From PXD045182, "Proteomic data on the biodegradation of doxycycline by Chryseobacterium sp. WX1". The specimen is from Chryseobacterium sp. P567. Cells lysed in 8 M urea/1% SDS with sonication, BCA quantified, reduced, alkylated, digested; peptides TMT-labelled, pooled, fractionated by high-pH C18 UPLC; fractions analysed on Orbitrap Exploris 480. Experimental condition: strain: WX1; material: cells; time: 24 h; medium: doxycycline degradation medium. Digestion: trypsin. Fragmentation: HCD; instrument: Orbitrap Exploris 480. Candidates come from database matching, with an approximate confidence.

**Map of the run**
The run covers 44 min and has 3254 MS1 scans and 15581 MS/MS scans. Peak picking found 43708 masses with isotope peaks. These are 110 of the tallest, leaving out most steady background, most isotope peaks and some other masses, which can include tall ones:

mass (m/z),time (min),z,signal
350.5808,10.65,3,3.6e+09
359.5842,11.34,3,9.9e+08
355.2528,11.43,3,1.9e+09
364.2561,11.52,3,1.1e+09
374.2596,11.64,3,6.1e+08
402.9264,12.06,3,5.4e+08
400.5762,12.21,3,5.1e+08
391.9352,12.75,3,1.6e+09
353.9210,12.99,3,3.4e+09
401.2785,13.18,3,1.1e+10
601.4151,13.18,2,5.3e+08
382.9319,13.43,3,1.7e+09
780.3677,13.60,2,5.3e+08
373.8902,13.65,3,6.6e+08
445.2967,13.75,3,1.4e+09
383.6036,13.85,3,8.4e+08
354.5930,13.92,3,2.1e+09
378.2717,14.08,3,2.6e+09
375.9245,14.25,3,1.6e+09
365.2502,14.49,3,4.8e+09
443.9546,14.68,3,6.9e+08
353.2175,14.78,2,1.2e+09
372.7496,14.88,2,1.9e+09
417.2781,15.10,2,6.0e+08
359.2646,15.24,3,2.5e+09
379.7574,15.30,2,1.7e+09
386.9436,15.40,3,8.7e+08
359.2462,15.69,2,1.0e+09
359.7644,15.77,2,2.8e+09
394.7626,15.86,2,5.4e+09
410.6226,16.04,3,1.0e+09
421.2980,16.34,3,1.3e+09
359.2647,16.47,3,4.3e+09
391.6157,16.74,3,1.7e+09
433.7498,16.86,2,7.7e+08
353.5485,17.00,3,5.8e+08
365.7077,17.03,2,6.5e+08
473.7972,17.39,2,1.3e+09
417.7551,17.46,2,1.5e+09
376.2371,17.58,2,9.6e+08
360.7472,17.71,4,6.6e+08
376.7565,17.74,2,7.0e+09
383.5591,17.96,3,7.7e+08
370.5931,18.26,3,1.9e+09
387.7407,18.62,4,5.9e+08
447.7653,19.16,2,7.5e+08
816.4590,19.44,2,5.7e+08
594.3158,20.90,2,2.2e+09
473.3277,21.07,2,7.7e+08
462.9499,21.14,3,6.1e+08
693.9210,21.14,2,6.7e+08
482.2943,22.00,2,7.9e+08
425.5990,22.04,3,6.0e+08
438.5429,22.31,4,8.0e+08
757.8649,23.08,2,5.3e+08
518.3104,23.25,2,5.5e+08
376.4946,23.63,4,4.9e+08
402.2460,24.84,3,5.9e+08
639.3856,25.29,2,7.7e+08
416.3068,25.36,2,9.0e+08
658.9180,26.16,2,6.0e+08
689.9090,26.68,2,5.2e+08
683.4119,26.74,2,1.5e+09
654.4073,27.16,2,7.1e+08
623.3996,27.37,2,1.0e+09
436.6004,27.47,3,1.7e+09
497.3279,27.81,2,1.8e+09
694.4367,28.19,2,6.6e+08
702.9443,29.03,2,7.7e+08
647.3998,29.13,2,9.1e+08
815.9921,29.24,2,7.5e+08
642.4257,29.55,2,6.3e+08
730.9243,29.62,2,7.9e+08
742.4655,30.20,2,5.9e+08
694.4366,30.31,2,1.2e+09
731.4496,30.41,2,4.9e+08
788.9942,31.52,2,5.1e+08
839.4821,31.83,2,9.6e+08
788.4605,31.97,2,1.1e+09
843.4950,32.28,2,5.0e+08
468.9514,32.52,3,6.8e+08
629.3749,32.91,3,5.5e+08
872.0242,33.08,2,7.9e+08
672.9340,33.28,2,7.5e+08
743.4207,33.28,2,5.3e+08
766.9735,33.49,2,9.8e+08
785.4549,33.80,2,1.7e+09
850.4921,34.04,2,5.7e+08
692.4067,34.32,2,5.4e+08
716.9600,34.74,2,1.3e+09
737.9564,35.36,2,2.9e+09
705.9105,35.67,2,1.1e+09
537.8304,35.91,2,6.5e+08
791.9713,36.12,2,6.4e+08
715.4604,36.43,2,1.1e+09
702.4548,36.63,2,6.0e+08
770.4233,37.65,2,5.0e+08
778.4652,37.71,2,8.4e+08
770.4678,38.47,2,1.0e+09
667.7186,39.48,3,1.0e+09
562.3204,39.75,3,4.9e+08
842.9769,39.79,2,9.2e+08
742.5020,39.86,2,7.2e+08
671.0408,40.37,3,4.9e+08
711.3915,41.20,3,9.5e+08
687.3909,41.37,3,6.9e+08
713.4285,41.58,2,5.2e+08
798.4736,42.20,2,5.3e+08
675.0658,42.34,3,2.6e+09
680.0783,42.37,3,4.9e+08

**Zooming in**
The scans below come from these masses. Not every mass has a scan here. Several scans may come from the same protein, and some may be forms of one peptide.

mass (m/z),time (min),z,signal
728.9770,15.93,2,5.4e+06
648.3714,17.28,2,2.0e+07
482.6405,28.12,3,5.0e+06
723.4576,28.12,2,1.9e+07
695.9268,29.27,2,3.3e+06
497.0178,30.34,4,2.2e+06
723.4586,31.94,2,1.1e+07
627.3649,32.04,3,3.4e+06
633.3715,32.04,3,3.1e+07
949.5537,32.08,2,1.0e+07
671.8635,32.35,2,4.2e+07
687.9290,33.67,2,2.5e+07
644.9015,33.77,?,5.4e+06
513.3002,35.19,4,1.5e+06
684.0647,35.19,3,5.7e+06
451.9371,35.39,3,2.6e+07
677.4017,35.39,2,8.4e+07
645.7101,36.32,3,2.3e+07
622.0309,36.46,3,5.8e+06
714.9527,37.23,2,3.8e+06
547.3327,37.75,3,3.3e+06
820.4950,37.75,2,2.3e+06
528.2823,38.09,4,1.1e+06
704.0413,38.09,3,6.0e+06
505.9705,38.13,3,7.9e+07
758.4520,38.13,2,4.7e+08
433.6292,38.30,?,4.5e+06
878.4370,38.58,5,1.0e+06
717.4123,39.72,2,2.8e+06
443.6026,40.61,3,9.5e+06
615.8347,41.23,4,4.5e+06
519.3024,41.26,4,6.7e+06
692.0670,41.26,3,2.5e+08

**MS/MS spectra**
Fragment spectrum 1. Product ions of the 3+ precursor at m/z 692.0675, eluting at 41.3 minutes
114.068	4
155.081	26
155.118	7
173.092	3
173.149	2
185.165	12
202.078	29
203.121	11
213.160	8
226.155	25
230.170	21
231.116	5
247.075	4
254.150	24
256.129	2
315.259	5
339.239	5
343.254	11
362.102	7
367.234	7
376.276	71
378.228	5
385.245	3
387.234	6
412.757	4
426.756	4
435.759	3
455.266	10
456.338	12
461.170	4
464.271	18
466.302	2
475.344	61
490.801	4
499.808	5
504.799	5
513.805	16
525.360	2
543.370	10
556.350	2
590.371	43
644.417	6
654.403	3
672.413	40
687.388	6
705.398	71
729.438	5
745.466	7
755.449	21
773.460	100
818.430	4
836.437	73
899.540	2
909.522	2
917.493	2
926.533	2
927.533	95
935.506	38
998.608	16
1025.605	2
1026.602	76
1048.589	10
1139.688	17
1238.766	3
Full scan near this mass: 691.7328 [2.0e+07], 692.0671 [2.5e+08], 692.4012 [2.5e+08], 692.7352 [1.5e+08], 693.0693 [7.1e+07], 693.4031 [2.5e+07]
Candidate: [TMT6plex]-ILSETPGVIVMDN[Deamidated]VK[TMT6plex] - 99%
Fragment matches: 376.276 -> y1, 475.344 -> y2, 590.371 -> y3, 705.398 -> y4, 836.437 -> y5, 935.506 -> y6, 1048.589 -> y7, 343.254 -> b1, 456.338 -> b2, 543.370 -> b3, 672.413 -> b4, 773.460 -> b5, 927.533 -> b7, 1026.602 -> b8, 1139.688 -> b9, 1238.766 -> b10, 687.388 -> y4-H2O, 818.430 -> y5-H2O, 917.493 -> y6-H2O, 525.360 -> b3-H2O, 654.403 -> b4-H2O, 755.449 -> b5-H2O, 909.522 -> b7-H2O, 315.259 -> a1, 644.417 -> a4, 745.466 -> a5, 899.540 -> a7, 998.608 -> a8, 155.081 -> int PG, 185.165 -> int VI-CO, 203.121 -> int VM-CO, 213.160 -> int VI, 231.116 -> int VM, 247.075 -> int MD, 254.150 -> int PGV, 256.129 -> int TPG, 362.102 -> int MDN[Deamidated], 367.234 -> int PGVI, 461.170 -> int VMDN[Deamidated], 466.302 -> int PGVIV, 230.170 -> cleaved tag

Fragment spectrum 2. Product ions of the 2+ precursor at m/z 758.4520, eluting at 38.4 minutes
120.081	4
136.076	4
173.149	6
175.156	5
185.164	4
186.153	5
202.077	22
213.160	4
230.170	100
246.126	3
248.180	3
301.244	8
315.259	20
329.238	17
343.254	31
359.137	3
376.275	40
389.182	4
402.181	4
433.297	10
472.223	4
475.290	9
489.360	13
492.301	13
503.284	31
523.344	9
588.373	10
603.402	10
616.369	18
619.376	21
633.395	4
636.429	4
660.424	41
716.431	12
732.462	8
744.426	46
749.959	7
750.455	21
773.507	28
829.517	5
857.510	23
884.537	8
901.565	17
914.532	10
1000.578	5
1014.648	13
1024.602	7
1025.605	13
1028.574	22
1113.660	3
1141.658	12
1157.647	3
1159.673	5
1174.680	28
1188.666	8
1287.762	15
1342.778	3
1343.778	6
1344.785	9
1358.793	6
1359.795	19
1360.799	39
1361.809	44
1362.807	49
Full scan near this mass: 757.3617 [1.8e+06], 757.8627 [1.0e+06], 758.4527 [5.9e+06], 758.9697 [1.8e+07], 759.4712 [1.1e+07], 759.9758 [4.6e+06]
Candidate: [TMT6plex]-VYPYQIFK[TMT6plex] - 90%
Fragment matches: 376.275 -> y1, 523.344 -> y2, 636.429 -> y3, 1024.602 -> y6, 329.238 -> b1, 492.301 -> b2, 301.244 -> a1, 120.081 -> F immonium, 136.076 -> Y immonium, 230.170 -> cleaved tag

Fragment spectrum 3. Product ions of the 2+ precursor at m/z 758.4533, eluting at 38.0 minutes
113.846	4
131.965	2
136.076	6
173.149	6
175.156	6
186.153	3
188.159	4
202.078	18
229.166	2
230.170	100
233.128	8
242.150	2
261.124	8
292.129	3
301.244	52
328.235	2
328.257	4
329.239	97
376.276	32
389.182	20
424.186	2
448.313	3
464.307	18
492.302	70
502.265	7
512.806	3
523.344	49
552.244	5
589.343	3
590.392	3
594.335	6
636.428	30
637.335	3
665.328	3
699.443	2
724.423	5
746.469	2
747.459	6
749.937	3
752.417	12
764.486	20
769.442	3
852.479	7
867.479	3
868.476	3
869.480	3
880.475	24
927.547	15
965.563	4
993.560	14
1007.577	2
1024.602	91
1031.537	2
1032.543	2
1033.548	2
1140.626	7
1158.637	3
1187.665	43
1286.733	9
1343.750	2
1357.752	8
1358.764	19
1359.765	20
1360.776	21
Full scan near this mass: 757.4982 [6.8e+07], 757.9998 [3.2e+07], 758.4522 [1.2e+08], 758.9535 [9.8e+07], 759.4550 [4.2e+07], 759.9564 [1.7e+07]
Same precursor as scan 2 and at about the same time. Recurring here: scan 2's b1, b2, y1, y2, y3 and y6.
Candidate: [TMT6plex]-VYPYQIFK[TMT6plex] - 99%
Fragment matches: 376.276 -> y1, 523.344 -> y2, 636.428 -> y3, 764.486 -> y4, 927.547 -> y5, 1024.602 -> y6, 512.806 -> y6 2+, 1187.665 -> y7, 594.335 -> y7 2+, 329.239 -> b1, 492.302 -> b2, 752.417 -> b4, 880.475 -> b5, 993.560 -> b6, 1140.626 -> b7, 747.459 -> y4-NH3, 1007.577 -> y6-NH3, 301.244 -> a1, 464.307 -> a2, 724.423 -> a4, 852.479 -> a5, 965.563 -> a6, 749.937 -> precursor-NH3 2+, 233.128 -> int YP-CO, 242.150 -> int QI, 261.124 -> int YP, 292.129 -> int YQ, 389.182 -> int PYQ, 424.186 -> int YPY, 502.265 -> int PYQI, 552.244 -> int YPYQ, 136.076 -> Y immonium, 230.170 -> cleaved tag

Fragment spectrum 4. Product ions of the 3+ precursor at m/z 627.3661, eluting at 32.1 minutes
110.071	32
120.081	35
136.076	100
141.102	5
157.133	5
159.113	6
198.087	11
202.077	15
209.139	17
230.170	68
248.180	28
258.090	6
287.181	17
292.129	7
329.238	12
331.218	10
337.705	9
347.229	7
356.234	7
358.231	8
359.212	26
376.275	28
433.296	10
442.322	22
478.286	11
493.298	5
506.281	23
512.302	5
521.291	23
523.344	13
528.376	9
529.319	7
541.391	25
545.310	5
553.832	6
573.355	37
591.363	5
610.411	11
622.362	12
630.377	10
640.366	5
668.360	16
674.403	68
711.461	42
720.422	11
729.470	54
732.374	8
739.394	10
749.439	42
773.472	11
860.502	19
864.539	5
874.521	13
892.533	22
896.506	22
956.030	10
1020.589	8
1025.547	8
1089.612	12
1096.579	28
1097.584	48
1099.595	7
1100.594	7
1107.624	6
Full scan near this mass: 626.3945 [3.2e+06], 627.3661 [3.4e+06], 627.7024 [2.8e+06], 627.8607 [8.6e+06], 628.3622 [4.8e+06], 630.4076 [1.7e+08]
Candidate: [TMT6plex]-VIVSTYQSVTGT[Dehydrated]GK[TMT6plex] - 70%; [TMT6plex]-VIVSTYQSVT[Dehydrated]GTGK[TMT6plex] - 20%
Fragment matches (first sequence): 376.275 -> y1, 433.296 -> y2, 573.355 -> y4, 287.181 -> y4 2+, 674.403 -> y5, 337.705 -> y5 2+, 773.472 -> y6, 860.502 -> y7, 329.238 -> b1, 442.322 -> b2, 541.391 -> b3, 729.470 -> b5, 892.533 -> b6, 1020.589 -> b7, 1107.624 -> b8, 610.411 -> b4-H2O, 711.461 -> b5-H2O, 874.521 -> b6-H2O, 1089.612 -> b8-H2O, 864.539 -> a6, 198.087 -> int GT[Dehydrated]G, 292.129 -> int YQ, 136.076 -> Y immonium, 230.170 -> cleaved tag

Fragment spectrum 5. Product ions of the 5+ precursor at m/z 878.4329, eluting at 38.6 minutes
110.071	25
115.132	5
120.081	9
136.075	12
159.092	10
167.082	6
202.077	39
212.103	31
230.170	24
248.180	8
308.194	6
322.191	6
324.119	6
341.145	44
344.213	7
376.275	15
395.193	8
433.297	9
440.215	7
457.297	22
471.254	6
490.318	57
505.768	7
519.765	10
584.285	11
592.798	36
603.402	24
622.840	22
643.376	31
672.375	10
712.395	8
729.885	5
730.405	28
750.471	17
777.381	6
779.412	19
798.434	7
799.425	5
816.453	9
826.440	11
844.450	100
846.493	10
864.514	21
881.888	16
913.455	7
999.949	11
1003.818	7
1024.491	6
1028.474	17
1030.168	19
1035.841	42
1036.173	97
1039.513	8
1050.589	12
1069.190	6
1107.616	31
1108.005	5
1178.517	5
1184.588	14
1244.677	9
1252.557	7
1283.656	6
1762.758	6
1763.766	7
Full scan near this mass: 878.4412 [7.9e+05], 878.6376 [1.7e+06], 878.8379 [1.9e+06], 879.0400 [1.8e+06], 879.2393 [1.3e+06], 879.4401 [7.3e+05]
Candidate: [TMT6plex]-NLWSNPNEVPGNGK[TMT6plex]DDDGNGYIDDVHGWNFIGGK[TMT6plex] - 99%
Fragment matches: 376.275 -> y1, 433.297 -> y2, 490.318 -> y3, 603.402 -> y4, 750.471 -> y5, 864.514 -> y6, 1050.589 -> y7, 1107.616 -> y8, 1244.677 -> y9, 622.840 -> y9 2+, 672.375 -> y10 2+, 729.885 -> y11 2+, 1039.513 -> y17 2+, 1035.841 -> y25 3+, 344.213 -> b1, 457.297 -> b2, 643.376 -> b3, 730.405 -> b4, 844.450 -> b5, 1184.588 -> b8, 1283.656 -> b9, 712.395 -> b4-H2O, 826.440 -> b5-H2O, 816.453 -> a5, 212.103 -> int NP, 341.145 -> int PNE, 440.215 -> int PNEV, 798.434 -> int PGNGK[TMT6plex]D, 110.071 -> H immonium, 120.081 -> F immonium, 136.075 -> Y immonium, 159.092 -> W immonium, 230.170 -> cleaved tag, 1036.173 -> y25 3+ M+1

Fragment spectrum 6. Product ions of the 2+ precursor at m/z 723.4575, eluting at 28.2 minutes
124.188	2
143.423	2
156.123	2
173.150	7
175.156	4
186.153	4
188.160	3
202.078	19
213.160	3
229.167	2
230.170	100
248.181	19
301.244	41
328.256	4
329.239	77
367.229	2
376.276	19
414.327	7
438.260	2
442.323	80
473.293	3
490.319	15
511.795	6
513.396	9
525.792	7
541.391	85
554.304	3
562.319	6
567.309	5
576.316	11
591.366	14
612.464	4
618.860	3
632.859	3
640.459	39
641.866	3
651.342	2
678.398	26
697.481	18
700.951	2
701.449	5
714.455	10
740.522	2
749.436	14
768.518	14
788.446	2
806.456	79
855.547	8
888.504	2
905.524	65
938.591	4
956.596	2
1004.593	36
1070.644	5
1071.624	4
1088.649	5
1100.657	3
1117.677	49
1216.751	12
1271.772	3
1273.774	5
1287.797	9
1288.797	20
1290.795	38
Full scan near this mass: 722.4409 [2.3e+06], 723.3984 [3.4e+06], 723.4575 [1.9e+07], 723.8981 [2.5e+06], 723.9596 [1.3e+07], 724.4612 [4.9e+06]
Candidate: [TMT6plex]-VLVVGASTNK[TMT6plex] - 99%
Fragment matches: 376.276 -> y1, 490.319 -> y2, 591.366 -> y3, 678.398 -> y4, 749.436 -> y5, 806.456 -> y6, 905.524 -> y7, 1004.593 -> y8, 1117.677 -> y9, 329.239 -> b1, 442.323 -> b2, 541.391 -> b3, 640.459 -> b4, 697.481 -> b5, 768.518 -> b6, 855.547 -> b7, 956.596 -> b8, 1070.644 -> b9, 473.293 -> y2-NH3, 788.446 -> y6-H2O, 888.504 -> y7-NH3, 1100.657 -> y9-NH3, 938.591 -> b8-H2O, 301.244 -> a1, 414.327 -> a2, 513.396 -> a3, 612.464 -> a4, 740.522 -> a6, 714.455 -> precursor-H2O 2+, 213.160 -> int LV, 230.170 -> cleaved tag

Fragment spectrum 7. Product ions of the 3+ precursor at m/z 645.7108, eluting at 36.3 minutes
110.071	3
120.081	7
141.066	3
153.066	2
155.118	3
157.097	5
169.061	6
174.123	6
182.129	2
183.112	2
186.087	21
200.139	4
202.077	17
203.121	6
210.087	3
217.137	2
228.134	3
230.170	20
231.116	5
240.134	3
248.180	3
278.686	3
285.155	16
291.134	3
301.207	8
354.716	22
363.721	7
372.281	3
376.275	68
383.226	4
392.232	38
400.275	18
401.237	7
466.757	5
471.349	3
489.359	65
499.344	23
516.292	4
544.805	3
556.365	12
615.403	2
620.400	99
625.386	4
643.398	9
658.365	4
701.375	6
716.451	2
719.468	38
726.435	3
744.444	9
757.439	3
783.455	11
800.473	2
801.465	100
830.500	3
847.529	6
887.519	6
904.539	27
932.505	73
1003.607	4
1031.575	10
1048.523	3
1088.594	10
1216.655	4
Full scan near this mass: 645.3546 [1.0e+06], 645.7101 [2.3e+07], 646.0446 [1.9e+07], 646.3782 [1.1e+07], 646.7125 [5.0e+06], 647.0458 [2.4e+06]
Candidate: [TMT6plex]-AVVGSTGMVGQVMLK[TMT6plex] - 99%
Fragment matches: 376.275 -> y1, 489.359 -> y2, 620.400 -> y3, 719.468 -> y4, 847.529 -> y5, 904.539 -> y6, 1003.607 -> y7, 301.207 -> b1, 400.275 -> b2, 499.344 -> b3, 556.365 -> b4, 643.398 -> b5, 744.444 -> b6, 801.465 -> b7, 932.505 -> b8, 1031.575 -> b9, 1088.594 -> b10, 1216.655 -> b11, 830.500 -> y5-NH3, 887.519 -> y6-NH3, 625.386 -> b5-H2O, 726.435 -> b6-H2O, 783.455 -> b7-H2O, 372.281 -> a2, 471.349 -> a3, 615.403 -> a5, 716.451 -> a6, 157.097 -> int VG, 186.087 -> int GQ, 200.139 -> int QV-CO, 203.121 -> int MV-CO, 228.134 -> int QV, 231.116 -> int MV, 285.155 -> int VGQ, 230.170 -> cleaved tag

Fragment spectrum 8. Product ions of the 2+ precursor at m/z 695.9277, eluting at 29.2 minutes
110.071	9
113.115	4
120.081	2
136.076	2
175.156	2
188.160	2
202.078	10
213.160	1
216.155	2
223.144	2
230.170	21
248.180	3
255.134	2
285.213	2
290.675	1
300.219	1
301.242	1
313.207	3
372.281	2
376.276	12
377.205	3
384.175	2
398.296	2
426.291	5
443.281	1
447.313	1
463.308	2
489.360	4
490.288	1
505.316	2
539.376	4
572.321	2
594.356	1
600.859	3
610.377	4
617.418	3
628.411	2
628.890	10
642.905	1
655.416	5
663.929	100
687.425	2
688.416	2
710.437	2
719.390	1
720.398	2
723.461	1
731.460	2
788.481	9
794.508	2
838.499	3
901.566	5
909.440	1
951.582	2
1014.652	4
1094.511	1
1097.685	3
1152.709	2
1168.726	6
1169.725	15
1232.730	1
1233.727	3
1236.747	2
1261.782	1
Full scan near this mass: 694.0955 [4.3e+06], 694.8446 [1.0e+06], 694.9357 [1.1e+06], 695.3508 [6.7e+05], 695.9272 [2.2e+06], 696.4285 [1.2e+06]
Candidate: [TMT6plex]-M[Oxidation]LLGNQLK[TMT6plex] - 90%
Fragment matches: 376.276 -> y1, 489.360 -> y2, 617.418 -> y3, 731.460 -> y4, 788.481 -> y5, 901.566 -> y6, 1014.652 -> y7, 377.205 -> b1, 490.288 -> b2, 426.291 -> b2-CH4SO, 539.376 -> b3-CH4SO, 710.437 -> b5-CH4SO, 838.499 -> b6-CH4SO, 951.582 -> b7-CH4SO, 663.929 -> precursor-CH4SO 2+, 230.170 -> cleaved tag

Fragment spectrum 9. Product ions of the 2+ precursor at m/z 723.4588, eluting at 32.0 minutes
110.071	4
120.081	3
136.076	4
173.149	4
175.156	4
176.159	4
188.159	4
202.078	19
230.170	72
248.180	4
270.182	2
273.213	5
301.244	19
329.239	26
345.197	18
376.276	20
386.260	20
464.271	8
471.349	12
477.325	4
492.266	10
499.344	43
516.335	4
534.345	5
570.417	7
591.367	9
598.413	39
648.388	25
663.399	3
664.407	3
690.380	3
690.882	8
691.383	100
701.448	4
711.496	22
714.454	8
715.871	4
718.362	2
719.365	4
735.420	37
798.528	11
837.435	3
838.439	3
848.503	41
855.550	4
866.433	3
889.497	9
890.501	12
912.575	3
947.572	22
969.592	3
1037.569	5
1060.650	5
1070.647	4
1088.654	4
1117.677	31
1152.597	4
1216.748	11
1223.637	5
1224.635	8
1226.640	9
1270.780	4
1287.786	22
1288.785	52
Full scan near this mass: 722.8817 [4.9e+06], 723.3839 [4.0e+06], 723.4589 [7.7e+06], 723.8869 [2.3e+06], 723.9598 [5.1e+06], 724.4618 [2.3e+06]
Candidate: [TMT6plex]-VGLVLSGGGTK[TMT6plex] - 99%
Fragment matches: 376.276 -> y1, 477.325 -> y2, 534.345 -> y3, 591.367 -> y4, 648.388 -> y5, 735.420 -> y6, 848.503 -> y7, 947.572 -> y8, 1060.650 -> y9, 1117.677 -> y10, 329.239 -> b1, 386.260 -> b2, 499.344 -> b3, 598.413 -> b4, 711.496 -> b5, 798.528 -> b6, 855.550 -> b7, 912.575 -> b8, 969.592 -> b9, 1070.647 -> b10, 516.335 -> y3-H2O, 301.244 -> a1, 471.349 -> a3, 570.417 -> a4, 714.454 -> precursor-H2O 2+, 270.182 -> int GLV, 230.170 -> cleaved tag

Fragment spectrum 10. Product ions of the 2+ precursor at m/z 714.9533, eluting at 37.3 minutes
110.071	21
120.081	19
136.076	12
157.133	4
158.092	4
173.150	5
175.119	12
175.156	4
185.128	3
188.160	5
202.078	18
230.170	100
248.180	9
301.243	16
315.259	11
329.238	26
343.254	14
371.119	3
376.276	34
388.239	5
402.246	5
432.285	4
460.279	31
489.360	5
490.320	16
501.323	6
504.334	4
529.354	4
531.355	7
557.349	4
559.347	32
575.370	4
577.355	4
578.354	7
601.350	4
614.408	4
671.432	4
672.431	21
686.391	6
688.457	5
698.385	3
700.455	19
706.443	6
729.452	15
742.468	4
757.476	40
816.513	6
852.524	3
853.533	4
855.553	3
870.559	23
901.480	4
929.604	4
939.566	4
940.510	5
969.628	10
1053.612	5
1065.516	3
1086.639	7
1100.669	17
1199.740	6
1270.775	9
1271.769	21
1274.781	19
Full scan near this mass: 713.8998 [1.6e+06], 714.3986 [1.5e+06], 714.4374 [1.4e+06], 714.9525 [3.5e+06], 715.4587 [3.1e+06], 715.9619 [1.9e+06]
Candidate: [TMT6plex]-VMVLGPLNK[TMT6plex] - 99%
Fragment matches: 376.276 -> y1, 490.320 -> y2, 700.455 -> y4, 757.476 -> y5, 870.559 -> y6, 969.628 -> y7, 1100.669 -> y8, 329.238 -> b1, 460.279 -> b2, 559.347 -> b3, 672.431 -> b4, 729.452 -> b5, 853.533 -> y6-NH3, 301.243 -> a1, 432.285 -> a2, 531.355 -> a3, 706.443 -> precursor-NH3 2+, 230.170 -> cleaved tag

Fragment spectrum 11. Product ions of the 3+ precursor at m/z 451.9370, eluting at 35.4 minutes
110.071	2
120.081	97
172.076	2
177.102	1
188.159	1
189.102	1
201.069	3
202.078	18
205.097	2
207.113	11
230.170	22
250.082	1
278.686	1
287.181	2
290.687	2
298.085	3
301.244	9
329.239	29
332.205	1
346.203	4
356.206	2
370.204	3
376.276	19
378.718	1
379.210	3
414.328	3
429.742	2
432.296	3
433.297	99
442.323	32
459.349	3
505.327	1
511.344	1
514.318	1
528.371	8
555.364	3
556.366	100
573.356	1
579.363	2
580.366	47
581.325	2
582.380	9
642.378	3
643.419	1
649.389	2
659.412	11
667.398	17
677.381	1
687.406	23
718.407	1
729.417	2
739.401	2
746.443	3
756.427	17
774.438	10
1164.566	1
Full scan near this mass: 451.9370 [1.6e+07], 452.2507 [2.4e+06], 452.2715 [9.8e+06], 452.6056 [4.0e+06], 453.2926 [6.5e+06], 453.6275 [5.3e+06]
Candidate: [TMT6plex]-VLNMSFGK[TMT6plex] - 99%
Fragment matches: 376.276 -> y1, 433.297 -> y2, 580.366 -> y3, 290.687 -> y3 2+, 667.398 -> y4, 329.239 -> b1, 442.323 -> b2, 556.366 -> b3, 687.406 -> b4, 774.438 -> b5, 649.389 -> y4-H2O, 756.427 -> b5-H2O, 301.244 -> a1, 414.328 -> a2, 528.371 -> a3, 659.412 -> a4, 746.443 -> a5, 177.102 -> int FG-CO, 205.097 -> int FG, 120.081 -> F immonium, 230.170 -> cleaved tag

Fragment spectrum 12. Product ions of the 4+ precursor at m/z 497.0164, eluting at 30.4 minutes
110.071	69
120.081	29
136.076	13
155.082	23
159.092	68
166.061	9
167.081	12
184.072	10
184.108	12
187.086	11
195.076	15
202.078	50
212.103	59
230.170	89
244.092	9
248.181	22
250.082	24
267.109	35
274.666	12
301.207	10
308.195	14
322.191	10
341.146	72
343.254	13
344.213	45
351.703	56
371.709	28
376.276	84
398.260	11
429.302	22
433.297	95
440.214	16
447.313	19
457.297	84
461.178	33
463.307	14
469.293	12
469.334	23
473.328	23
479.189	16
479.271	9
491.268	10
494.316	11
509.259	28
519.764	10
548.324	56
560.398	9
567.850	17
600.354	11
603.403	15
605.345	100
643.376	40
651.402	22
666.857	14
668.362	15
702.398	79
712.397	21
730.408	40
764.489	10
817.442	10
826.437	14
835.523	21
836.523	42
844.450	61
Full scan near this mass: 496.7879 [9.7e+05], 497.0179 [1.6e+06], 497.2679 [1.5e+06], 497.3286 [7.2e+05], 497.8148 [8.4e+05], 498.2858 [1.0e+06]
Relative to scan 5, this peptide measures about 2403.09 Da lighter. The peaks in common include that scan's b1, b2, b3, b4, b5, y1 and y2.
Candidate: [TMT6plex]-NLWSNPNEVPGN[Deamidated]GK[TMT6plex] - 99%
Fragment matches: 376.276 -> y1, 433.297 -> y2, 548.324 -> y3, 274.666 -> y3 2+, 605.345 -> y4, 702.398 -> y5, 351.703 -> y5 2+, 344.213 -> b1, 457.297 -> b2, 643.376 -> b3, 730.408 -> b4, 844.450 -> b5, 712.397 -> b4-H2O, 826.437 -> b5-H2O, 429.302 -> a2, 155.082 -> int PG, 184.108 -> int NP-CO, 212.103 -> int NP, 244.092 -> int NE, 341.146 -> int PNE, 440.214 -> int PNEV, 159.092 -> W immonium, 230.170 -> cleaved tag

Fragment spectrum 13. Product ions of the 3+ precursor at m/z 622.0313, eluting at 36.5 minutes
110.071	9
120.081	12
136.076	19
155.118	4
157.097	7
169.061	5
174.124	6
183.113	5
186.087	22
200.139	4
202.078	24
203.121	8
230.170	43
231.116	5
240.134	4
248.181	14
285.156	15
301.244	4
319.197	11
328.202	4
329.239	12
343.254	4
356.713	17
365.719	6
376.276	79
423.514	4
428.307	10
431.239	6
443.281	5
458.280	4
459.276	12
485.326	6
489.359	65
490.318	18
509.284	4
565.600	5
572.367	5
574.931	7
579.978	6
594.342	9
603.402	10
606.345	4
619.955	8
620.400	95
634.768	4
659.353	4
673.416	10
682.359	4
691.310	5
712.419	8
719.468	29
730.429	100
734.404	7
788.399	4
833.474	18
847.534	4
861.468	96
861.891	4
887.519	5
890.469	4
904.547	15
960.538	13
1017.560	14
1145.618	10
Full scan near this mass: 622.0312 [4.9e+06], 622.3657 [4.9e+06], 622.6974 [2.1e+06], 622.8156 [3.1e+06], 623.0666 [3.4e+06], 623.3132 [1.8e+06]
Against scan 7, this peptide measures about 71.04 Da lighter. The peaks in common include scan 7's y1, y2, y3, y4, y5 and y6. Moved by the same mass: scan 7's b2 to 329.239 (b1 here), b3 to 428.307 (b2 here), b4 to 485.326 (b3 here), b7 to 730.429 (b6 here), b8 to 861.468 (b7 here).
Candidate: [TMT6plex]-VVGSTGMVGQVMLK[TMT6plex] - 99%
Fragment matches: 376.276 -> y1, 489.359 -> y2, 620.400 -> y3, 719.468 -> y4, 847.534 -> y5, 904.547 -> y6, 329.239 -> b1, 428.307 -> b2, 485.326 -> b3, 730.429 -> b6, 861.468 -> b7, 960.538 -> b8, 1017.560 -> b9, 1145.618 -> b10, 887.519 -> y6-NH3, 712.419 -> b6-H2O, 301.244 -> a1, 833.474 -> a7, 157.097 -> int VG, 186.087 -> int GQ, 203.121 -> int MV-CO, 231.116 -> int MV, 285.156 -> int VGQ, 230.170 -> cleaved tag

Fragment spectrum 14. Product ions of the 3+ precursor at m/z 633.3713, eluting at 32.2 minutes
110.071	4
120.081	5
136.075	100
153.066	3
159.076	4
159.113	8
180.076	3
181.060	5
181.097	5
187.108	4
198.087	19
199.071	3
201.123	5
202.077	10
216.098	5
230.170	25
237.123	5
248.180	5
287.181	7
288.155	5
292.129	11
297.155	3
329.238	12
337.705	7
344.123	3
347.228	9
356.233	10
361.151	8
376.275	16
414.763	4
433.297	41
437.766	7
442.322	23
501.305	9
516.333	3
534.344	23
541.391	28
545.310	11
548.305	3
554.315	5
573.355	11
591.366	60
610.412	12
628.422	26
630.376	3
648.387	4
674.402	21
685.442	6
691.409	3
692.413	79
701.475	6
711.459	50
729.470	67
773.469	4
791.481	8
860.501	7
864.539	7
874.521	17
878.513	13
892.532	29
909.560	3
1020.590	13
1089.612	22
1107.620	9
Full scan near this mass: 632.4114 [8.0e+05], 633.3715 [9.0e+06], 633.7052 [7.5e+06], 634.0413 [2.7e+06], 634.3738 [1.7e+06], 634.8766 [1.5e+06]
Candidate: [TMT6plex]-VIVSTYQSVTGTGK[TMT6plex] - 99%
Fragment matches: 376.275 -> y1, 433.297 -> y2, 534.344 -> y3, 591.366 -> y4, 692.413 -> y5, 791.481 -> y6, 878.513 -> y7, 329.238 -> b1, 442.322 -> b2, 541.391 -> b3, 628.422 -> b4, 729.470 -> b5, 892.532 -> b6, 1020.590 -> b7, 1107.620 -> b8, 516.333 -> y3-H2O, 573.355 -> y4-H2O, 287.181 -> y4-H2O 2+, 674.402 -> y5-H2O, 337.705 -> y5-H2O 2+, 773.469 -> y6-H2O, 860.501 -> y7-H2O, 610.412 -> b4-H2O, 711.459 -> b5-H2O, 874.521 -> b6-H2O, 1089.612 -> b8-H2O, 701.475 -> a5, 864.539 -> a6, 159.076 -> int TG, 159.113 -> int VS-CO, 187.108 -> int VS, 198.087 -> int QS-H2O, 201.123 -> int VT, 216.098 -> int QS, 288.155 -> int VST, 292.129 -> int YQ, 136.075 -> Y immonium, 230.170 -> cleaved tag

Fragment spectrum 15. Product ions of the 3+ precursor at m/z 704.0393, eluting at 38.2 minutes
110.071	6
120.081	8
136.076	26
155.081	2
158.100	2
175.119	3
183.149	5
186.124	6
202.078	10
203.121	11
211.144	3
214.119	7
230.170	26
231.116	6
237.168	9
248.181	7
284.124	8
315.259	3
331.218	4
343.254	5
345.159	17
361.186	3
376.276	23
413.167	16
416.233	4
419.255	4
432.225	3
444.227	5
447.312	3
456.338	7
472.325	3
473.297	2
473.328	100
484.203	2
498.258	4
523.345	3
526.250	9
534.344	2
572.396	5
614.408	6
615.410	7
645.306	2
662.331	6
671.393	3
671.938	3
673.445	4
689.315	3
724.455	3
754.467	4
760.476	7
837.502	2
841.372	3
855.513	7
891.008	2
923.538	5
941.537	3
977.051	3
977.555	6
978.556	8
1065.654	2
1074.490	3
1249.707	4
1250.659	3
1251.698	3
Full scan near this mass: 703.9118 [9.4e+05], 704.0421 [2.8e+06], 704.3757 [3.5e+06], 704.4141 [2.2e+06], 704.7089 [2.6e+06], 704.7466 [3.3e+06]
Candidate: MVNVFAPGEEIYSTVPK[TMT6plex] - 99%
Fragment matches: 376.276 -> y1, 473.328 -> y2, 237.168 -> y2 2+, 572.396 -> y3, 673.445 -> y4, 760.476 -> y5, 923.538 -> y6, 231.116 -> b2, 345.159 -> b3, 444.227 -> b4, 662.331 -> b6, 1074.490 -> b10, 645.306 -> b6-NH3, 203.121 -> a2, 416.233 -> a4, 155.081 -> int PG, 186.124 -> int VN-CO, 214.119 -> int VN, 284.124 -> int PGE, 361.186 -> int NVF, 413.167 -> int PGEE, 432.225 -> int NVFA, 526.250 -> int PGEEI, 689.315 -> int PGEEIY, 120.081 -> F immonium, 136.076 -> Y immonium, 230.170 -> cleaved tag

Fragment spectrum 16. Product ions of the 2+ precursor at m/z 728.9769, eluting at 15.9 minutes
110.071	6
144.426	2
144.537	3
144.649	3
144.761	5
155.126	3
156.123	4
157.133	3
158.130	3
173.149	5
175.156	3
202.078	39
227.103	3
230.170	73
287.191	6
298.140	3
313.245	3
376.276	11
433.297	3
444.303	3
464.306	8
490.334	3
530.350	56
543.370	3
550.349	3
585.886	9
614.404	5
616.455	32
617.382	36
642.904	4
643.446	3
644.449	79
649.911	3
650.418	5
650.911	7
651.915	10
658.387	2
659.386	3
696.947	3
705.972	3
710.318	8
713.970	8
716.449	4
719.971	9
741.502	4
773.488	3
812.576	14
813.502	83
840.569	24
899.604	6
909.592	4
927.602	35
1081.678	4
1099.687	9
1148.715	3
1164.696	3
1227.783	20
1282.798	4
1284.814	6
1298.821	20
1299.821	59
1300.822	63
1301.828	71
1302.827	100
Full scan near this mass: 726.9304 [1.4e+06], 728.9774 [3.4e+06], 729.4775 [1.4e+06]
Candidate: [TMT6plex]-GK[TMT6plex]PVSPGK[TMT6plex] - 99%
Fragment matches: 376.276 -> y1, 433.297 -> y2, 530.350 -> y3, 617.382 -> y4, 716.449 -> y5, 813.502 -> y6, 585.886 -> y7 2+, 287.191 -> b1, 644.449 -> b2, 741.502 -> b3, 840.569 -> b4, 927.602 -> b5, 464.306 -> b5 2+, 1081.678 -> b7, 909.592 -> b5-H2O, 616.455 -> a2, 812.576 -> a4, 899.604 -> a5, 719.971 -> precursor-H2O 2+, 230.170 -> cleaved tag

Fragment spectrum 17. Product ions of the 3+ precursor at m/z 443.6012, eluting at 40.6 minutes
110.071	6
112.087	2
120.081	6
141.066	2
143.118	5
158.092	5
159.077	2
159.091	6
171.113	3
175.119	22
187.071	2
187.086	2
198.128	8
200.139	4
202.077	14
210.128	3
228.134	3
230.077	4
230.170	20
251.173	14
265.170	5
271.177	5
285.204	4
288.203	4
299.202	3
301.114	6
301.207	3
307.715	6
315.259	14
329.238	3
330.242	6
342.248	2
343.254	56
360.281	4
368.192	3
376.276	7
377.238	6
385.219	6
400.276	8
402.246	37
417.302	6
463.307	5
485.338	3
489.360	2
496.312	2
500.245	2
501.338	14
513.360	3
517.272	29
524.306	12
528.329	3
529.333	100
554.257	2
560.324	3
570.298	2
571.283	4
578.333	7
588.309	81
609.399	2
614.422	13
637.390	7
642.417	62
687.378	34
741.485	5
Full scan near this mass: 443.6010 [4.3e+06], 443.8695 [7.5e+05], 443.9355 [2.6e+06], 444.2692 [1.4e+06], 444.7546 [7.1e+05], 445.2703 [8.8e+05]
Candidate: [TMT6plex]-LWIVADNLR - 99%
Fragment matches: 175.119 -> y1, 288.203 -> y2, 402.246 -> y3, 517.272 -> y4, 588.309 -> y5, 687.378 -> y6, 343.254 -> b1, 529.333 -> b2, 642.417 -> b3, 741.485 -> b4, 158.092 -> y1-NH3, 271.177 -> y2-NH3, 385.219 -> y3-NH3, 500.245 -> y4-NH3, 570.298 -> y5-H2O, 571.283 -> y5-NH3, 315.259 -> a1, 501.338 -> a2, 614.422 -> a3, 143.118 -> int VA-CO, 159.077 -> int AD-CO, 171.113 -> int VA, 187.071 -> int AD, 200.139 -> int NL-CO, 228.134 -> int NL, 230.077 -> int DN, 301.114 -> int ADN, 112.087 -> R-NH3 immonium, 159.091 -> W immonium, 230.170 -> cleaved tag

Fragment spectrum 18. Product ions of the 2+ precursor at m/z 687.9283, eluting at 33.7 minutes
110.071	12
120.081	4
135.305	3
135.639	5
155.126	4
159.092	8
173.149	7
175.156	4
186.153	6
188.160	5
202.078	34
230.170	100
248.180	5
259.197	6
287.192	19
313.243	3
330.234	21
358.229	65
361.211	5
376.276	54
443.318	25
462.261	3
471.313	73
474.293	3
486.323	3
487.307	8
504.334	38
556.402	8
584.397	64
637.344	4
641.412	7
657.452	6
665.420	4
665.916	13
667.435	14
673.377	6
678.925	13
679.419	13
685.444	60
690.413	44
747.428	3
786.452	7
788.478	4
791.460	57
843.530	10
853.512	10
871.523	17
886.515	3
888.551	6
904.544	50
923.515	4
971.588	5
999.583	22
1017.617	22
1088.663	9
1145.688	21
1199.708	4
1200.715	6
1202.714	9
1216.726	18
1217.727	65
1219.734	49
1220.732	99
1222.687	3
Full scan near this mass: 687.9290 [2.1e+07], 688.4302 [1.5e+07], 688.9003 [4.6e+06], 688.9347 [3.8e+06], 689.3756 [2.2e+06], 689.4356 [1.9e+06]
Candidate: [TMT6plex]-MLLGNLQK[TMT6plex] - 75%; none of these - 25%
Fragment matches: 376.276 -> y1, 504.334 -> y2, 788.478 -> y5, 361.211 -> b1, 474.293 -> b2, 871.523 -> b6, 999.583 -> b7, 486.323 -> y2-H2O, 487.307 -> y2-NH3, 853.512 -> b6-H2O, 843.530 -> a6, 971.588 -> a7, 678.925 -> precursor-H2O 2+, 679.419 -> precursor-NH3 2+, 230.170 -> cleaved tag

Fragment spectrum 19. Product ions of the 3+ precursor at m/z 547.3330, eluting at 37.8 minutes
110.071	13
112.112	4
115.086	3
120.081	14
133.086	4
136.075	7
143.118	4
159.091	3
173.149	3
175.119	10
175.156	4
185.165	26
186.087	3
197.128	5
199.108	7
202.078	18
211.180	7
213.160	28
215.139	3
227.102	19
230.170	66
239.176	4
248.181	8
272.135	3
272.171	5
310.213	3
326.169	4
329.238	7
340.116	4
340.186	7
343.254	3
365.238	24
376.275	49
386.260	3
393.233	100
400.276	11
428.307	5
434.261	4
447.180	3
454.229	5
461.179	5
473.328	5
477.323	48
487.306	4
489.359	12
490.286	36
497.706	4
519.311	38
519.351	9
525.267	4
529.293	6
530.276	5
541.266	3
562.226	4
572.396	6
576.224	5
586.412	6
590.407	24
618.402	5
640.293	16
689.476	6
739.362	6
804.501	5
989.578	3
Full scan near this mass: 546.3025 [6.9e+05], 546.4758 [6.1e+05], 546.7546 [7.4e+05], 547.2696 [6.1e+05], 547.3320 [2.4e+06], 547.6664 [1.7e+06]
Candidate: LVVPEINADVLTK[TMT6plex] - 99%
Fragment matches: 376.275 -> y1, 477.323 -> y2, 590.407 -> y3, 689.476 -> y4, 804.501 -> y5, 989.578 -> y7, 213.160 -> b2, 572.396 -> y3-H2O, 185.165 -> a2, 326.169 -> int VPE, 340.186 -> int PEI, 454.229 -> int PEIN, 525.267 -> int PEINA, 640.293 -> int PEINAD, 230.170 -> cleaved tag

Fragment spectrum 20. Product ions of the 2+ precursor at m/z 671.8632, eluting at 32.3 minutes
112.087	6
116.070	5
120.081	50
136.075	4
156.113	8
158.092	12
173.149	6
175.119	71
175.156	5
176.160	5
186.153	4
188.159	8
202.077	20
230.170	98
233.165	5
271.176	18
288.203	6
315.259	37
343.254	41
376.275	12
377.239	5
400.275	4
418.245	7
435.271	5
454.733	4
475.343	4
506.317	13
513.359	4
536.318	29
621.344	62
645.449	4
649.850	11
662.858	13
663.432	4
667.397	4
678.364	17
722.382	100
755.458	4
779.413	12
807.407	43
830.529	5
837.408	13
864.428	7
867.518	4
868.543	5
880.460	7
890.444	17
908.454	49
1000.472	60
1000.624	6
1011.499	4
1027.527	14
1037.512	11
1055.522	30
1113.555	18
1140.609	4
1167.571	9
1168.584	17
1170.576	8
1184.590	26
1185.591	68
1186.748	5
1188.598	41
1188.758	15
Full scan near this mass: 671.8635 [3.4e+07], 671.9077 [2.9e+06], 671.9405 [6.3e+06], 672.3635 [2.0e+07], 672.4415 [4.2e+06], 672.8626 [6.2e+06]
Candidate: [TMT6plex]-IYDGETFLR - 99%
Fragment matches: 175.119 -> y1, 288.203 -> y2, 435.271 -> y3, 536.318 -> y4, 722.382 -> y6, 837.408 -> y7, 1000.472 -> y8, 343.254 -> b1, 506.317 -> b2, 621.344 -> b3, 678.364 -> b4, 807.407 -> b5, 908.454 -> b6, 1055.522 -> b7, 158.092 -> y1-NH3, 271.176 -> y2-NH3, 418.245 -> y3-NH3, 890.444 -> b6-H2O, 1037.512 -> b7-H2O, 315.259 -> a1, 779.413 -> a5, 880.460 -> a6, 1027.527 -> a7, 662.858 -> precursor-H2O 2+, 112.087 -> R-NH3 immonium, 120.081 -> F immonium, 136.075 -> Y immonium, 230.170 -> cleaved tag

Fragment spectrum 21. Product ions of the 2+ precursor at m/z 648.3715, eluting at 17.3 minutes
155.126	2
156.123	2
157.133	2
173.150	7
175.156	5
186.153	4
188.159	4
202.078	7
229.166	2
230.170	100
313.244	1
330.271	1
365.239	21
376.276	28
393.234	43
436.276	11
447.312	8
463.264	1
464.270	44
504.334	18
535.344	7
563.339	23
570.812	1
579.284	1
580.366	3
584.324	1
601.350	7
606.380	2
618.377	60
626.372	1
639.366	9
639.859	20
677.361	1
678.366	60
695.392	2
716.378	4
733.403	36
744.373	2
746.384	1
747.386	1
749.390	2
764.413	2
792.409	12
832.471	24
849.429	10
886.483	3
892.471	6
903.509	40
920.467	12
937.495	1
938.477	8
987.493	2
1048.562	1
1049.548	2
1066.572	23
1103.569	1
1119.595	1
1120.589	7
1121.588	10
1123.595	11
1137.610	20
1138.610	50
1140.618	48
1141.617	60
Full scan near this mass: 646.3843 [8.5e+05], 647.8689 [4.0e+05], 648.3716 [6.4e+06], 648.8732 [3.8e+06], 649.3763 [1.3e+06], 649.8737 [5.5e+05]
Candidate: [TMT6plex]-YAVDNGAK[TMT6plex] - 99%
Fragment matches: 376.276 -> y1, 447.312 -> y2, 504.334 -> y3, 618.377 -> y4, 733.403 -> y5, 832.471 -> y6, 903.509 -> y7, 393.234 -> b1, 464.270 -> b2, 563.339 -> b3, 678.366 -> b4, 792.409 -> b5, 849.429 -> b6, 920.467 -> b7, 601.350 -> y4-NH3, 716.378 -> y5-NH3, 886.483 -> y7-NH3, 365.239 -> a1, 436.276 -> a2, 535.344 -> a3, 764.413 -> a5, 892.471 -> a7, 639.366 -> precursor-H2O 2+, 639.859 -> precursor-NH3 2+, 230.170 -> cleaved tag

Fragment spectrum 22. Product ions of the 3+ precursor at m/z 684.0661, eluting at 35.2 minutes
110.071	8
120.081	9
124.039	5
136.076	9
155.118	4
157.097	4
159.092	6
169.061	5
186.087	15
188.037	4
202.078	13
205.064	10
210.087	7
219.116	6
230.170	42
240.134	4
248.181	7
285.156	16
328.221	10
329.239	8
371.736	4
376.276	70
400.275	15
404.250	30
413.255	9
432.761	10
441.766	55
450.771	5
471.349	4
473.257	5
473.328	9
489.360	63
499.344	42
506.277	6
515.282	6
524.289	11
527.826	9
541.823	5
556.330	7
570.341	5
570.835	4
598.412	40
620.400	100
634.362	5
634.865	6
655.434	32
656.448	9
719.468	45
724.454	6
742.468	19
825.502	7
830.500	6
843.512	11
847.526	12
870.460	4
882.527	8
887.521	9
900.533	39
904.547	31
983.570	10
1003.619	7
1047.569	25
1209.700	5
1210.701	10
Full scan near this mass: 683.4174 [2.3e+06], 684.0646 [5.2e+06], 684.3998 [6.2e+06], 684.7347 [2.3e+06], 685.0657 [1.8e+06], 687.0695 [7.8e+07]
Relative to scan 7, the neutral mass is about 115.07 Da heavier. Shared peaks include that scan's y1, y2, y3, y4, y5, y6 and y7. Moved by the same mass: scan 7's b8 to 1047.569 (b9 here).
Candidate: [TMT6plex]-VAVVGSTGM[Oxidation]VGQVMLK[TMT6plex] - 99%
Fragment matches: 376.276 -> y1, 489.360 -> y2, 620.400 -> y3, 719.468 -> y4, 847.526 -> y5, 904.547 -> y6, 1003.619 -> y7, 329.239 -> b1, 400.275 -> b2, 499.344 -> b3, 598.412 -> b4, 655.434 -> b5, 742.468 -> b6, 843.512 -> b7, 900.533 -> b8, 1047.569 -> b9, 830.500 -> y5-NH3, 887.521 -> y6-NH3, 724.454 -> b6-H2O, 825.502 -> b7-H2O, 882.527 -> b8-H2O, 983.570 -> b9-CH4SO, 471.349 -> a3, 157.097 -> int VG, 186.087 -> int GQ, 205.064 -> int GM[Oxidation], 285.156 -> int VGQ, 230.170 -> cleaved tag

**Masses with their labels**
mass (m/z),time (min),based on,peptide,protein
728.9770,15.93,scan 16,[TMT6plex]-GK[TMT6plex]PVSPGK[TMT6plex],Peptidase S8 (A0A411DQV9)
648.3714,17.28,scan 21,[TMT6plex]-YAVDNGAK[TMT6plex],Peptidase S8 (A0A411DQV9)
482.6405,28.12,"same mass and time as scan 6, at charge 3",[TMT6plex]-VLVVGASTNK[TMT6plex],Peptidase S8 (A0A411DQV9)
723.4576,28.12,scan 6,[TMT6plex]-VLVVGASTNK[TMT6plex],Peptidase S8 (A0A411DQV9)
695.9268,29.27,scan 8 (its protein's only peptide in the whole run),[TMT6plex]-M[Oxidation]LLGNQLK[TMT6plex],Thioredoxin (A0A411DMS5) (rests on one peptide)
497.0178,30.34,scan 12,[TMT6plex]-NLWSNPNEVPGN[Deamidated]GK[TMT6plex],Peptidase S8 (A0A411DQV9)
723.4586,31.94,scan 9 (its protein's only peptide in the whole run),[TMT6plex]-VGLVLSGGGTK[TMT6plex],Patatin (A0A411DMB3) (rests on one peptide)
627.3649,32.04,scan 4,[TMT6plex]-VIVSTYQSVTGT[Dehydrated]GK[TMT6plex] (site uncertain),asd
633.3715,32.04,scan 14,[TMT6plex]-VIVSTYQSVTGTGK[TMT6plex],asd
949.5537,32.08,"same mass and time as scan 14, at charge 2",[TMT6plex]-VIVSTYQSVTGTGK[TMT6plex],asd
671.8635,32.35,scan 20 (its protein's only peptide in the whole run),[TMT6plex]-IYDGETFLR,DNA-binding response regulator (A0A1Z3W4V5) (rests on one peptide)
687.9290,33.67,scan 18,[TMT6plex]-MLLGNLQK[TMT6plex] (uncertain),-
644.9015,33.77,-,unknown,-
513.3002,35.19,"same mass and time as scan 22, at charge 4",[TMT6plex]-VAVVGSTGM[Oxidation]VGQVMLK[TMT6plex],asd
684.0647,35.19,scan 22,[TMT6plex]-VAVVGSTGM[Oxidation]VGQVMLK[TMT6plex],asd
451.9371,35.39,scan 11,[TMT6plex]-VLNMSFGK[TMT6plex],Peptidase S8 (A0A411DQV9)
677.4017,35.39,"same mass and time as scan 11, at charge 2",[TMT6plex]-VLNMSFGK[TMT6plex],Peptidase S8 (A0A411DQV9)
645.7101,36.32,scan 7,[TMT6plex]-AVVGSTGMVGQVMLK[TMT6plex],asd
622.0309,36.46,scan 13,[TMT6plex]-VVGSTGMVGQVMLK[TMT6plex],asd
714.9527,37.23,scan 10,[TMT6plex]-VMVLGPLNK[TMT6plex],asd
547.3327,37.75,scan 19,LVVPEINADVLTK[TMT6plex],asd
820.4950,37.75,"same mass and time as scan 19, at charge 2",LVVPEINADVLTK[TMT6plex],asd
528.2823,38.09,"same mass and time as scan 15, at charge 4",MVNVFAPGEEIYSTVPK[TMT6plex],Peptidase S8 (A0A411DQV9)
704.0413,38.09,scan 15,MVNVFAPGEEIYSTVPK[TMT6plex],Peptidase S8 (A0A411DQV9)
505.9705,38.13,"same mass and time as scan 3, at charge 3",[TMT6plex]-VYPYQIFK[TMT6plex],asd
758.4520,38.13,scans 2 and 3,[TMT6plex]-VYPYQIFK[TMT6plex],asd
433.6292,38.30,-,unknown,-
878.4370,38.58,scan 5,[TMT6plex]-NLWSNPNEVPGNGK[TMT6plex]DDDGNGYIDDVHGWNFIGGK[TMT6plex],Peptidase S8 (A0A411DQV9)
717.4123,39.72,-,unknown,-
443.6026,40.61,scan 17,[TMT6plex]-LWIVADNLR,asd
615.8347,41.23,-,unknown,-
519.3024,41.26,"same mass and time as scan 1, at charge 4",[TMT6plex]-ILSETPGVIVMDN[Deamidated]VK[TMT6plex],a variant or close relative of asd
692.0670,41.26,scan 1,[TMT6plex]-ILSETPGVIVMDN[Deamidated]VK[TMT6plex],a variant or close relative of asd

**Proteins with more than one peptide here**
- Scans 1, 2, 3, 4, 7, 10, 13, 14, 17, 19 and 22: 9 peptides of Aspartate-semialdehyde dehydrogenase (asd, A0AAD0YXN7, Chryseobacterium indologenes) or of its close relatives.
- Scans 5, 6, 11, 12, 15, 16 and 21: 7 peptides of Peptidase S8 (EU348_16830, A0A411DQV9, Chryseobacterium indologenes). These scans cover residues 89-122, 353-374, 425-434 and 449-465 of its 560 residues.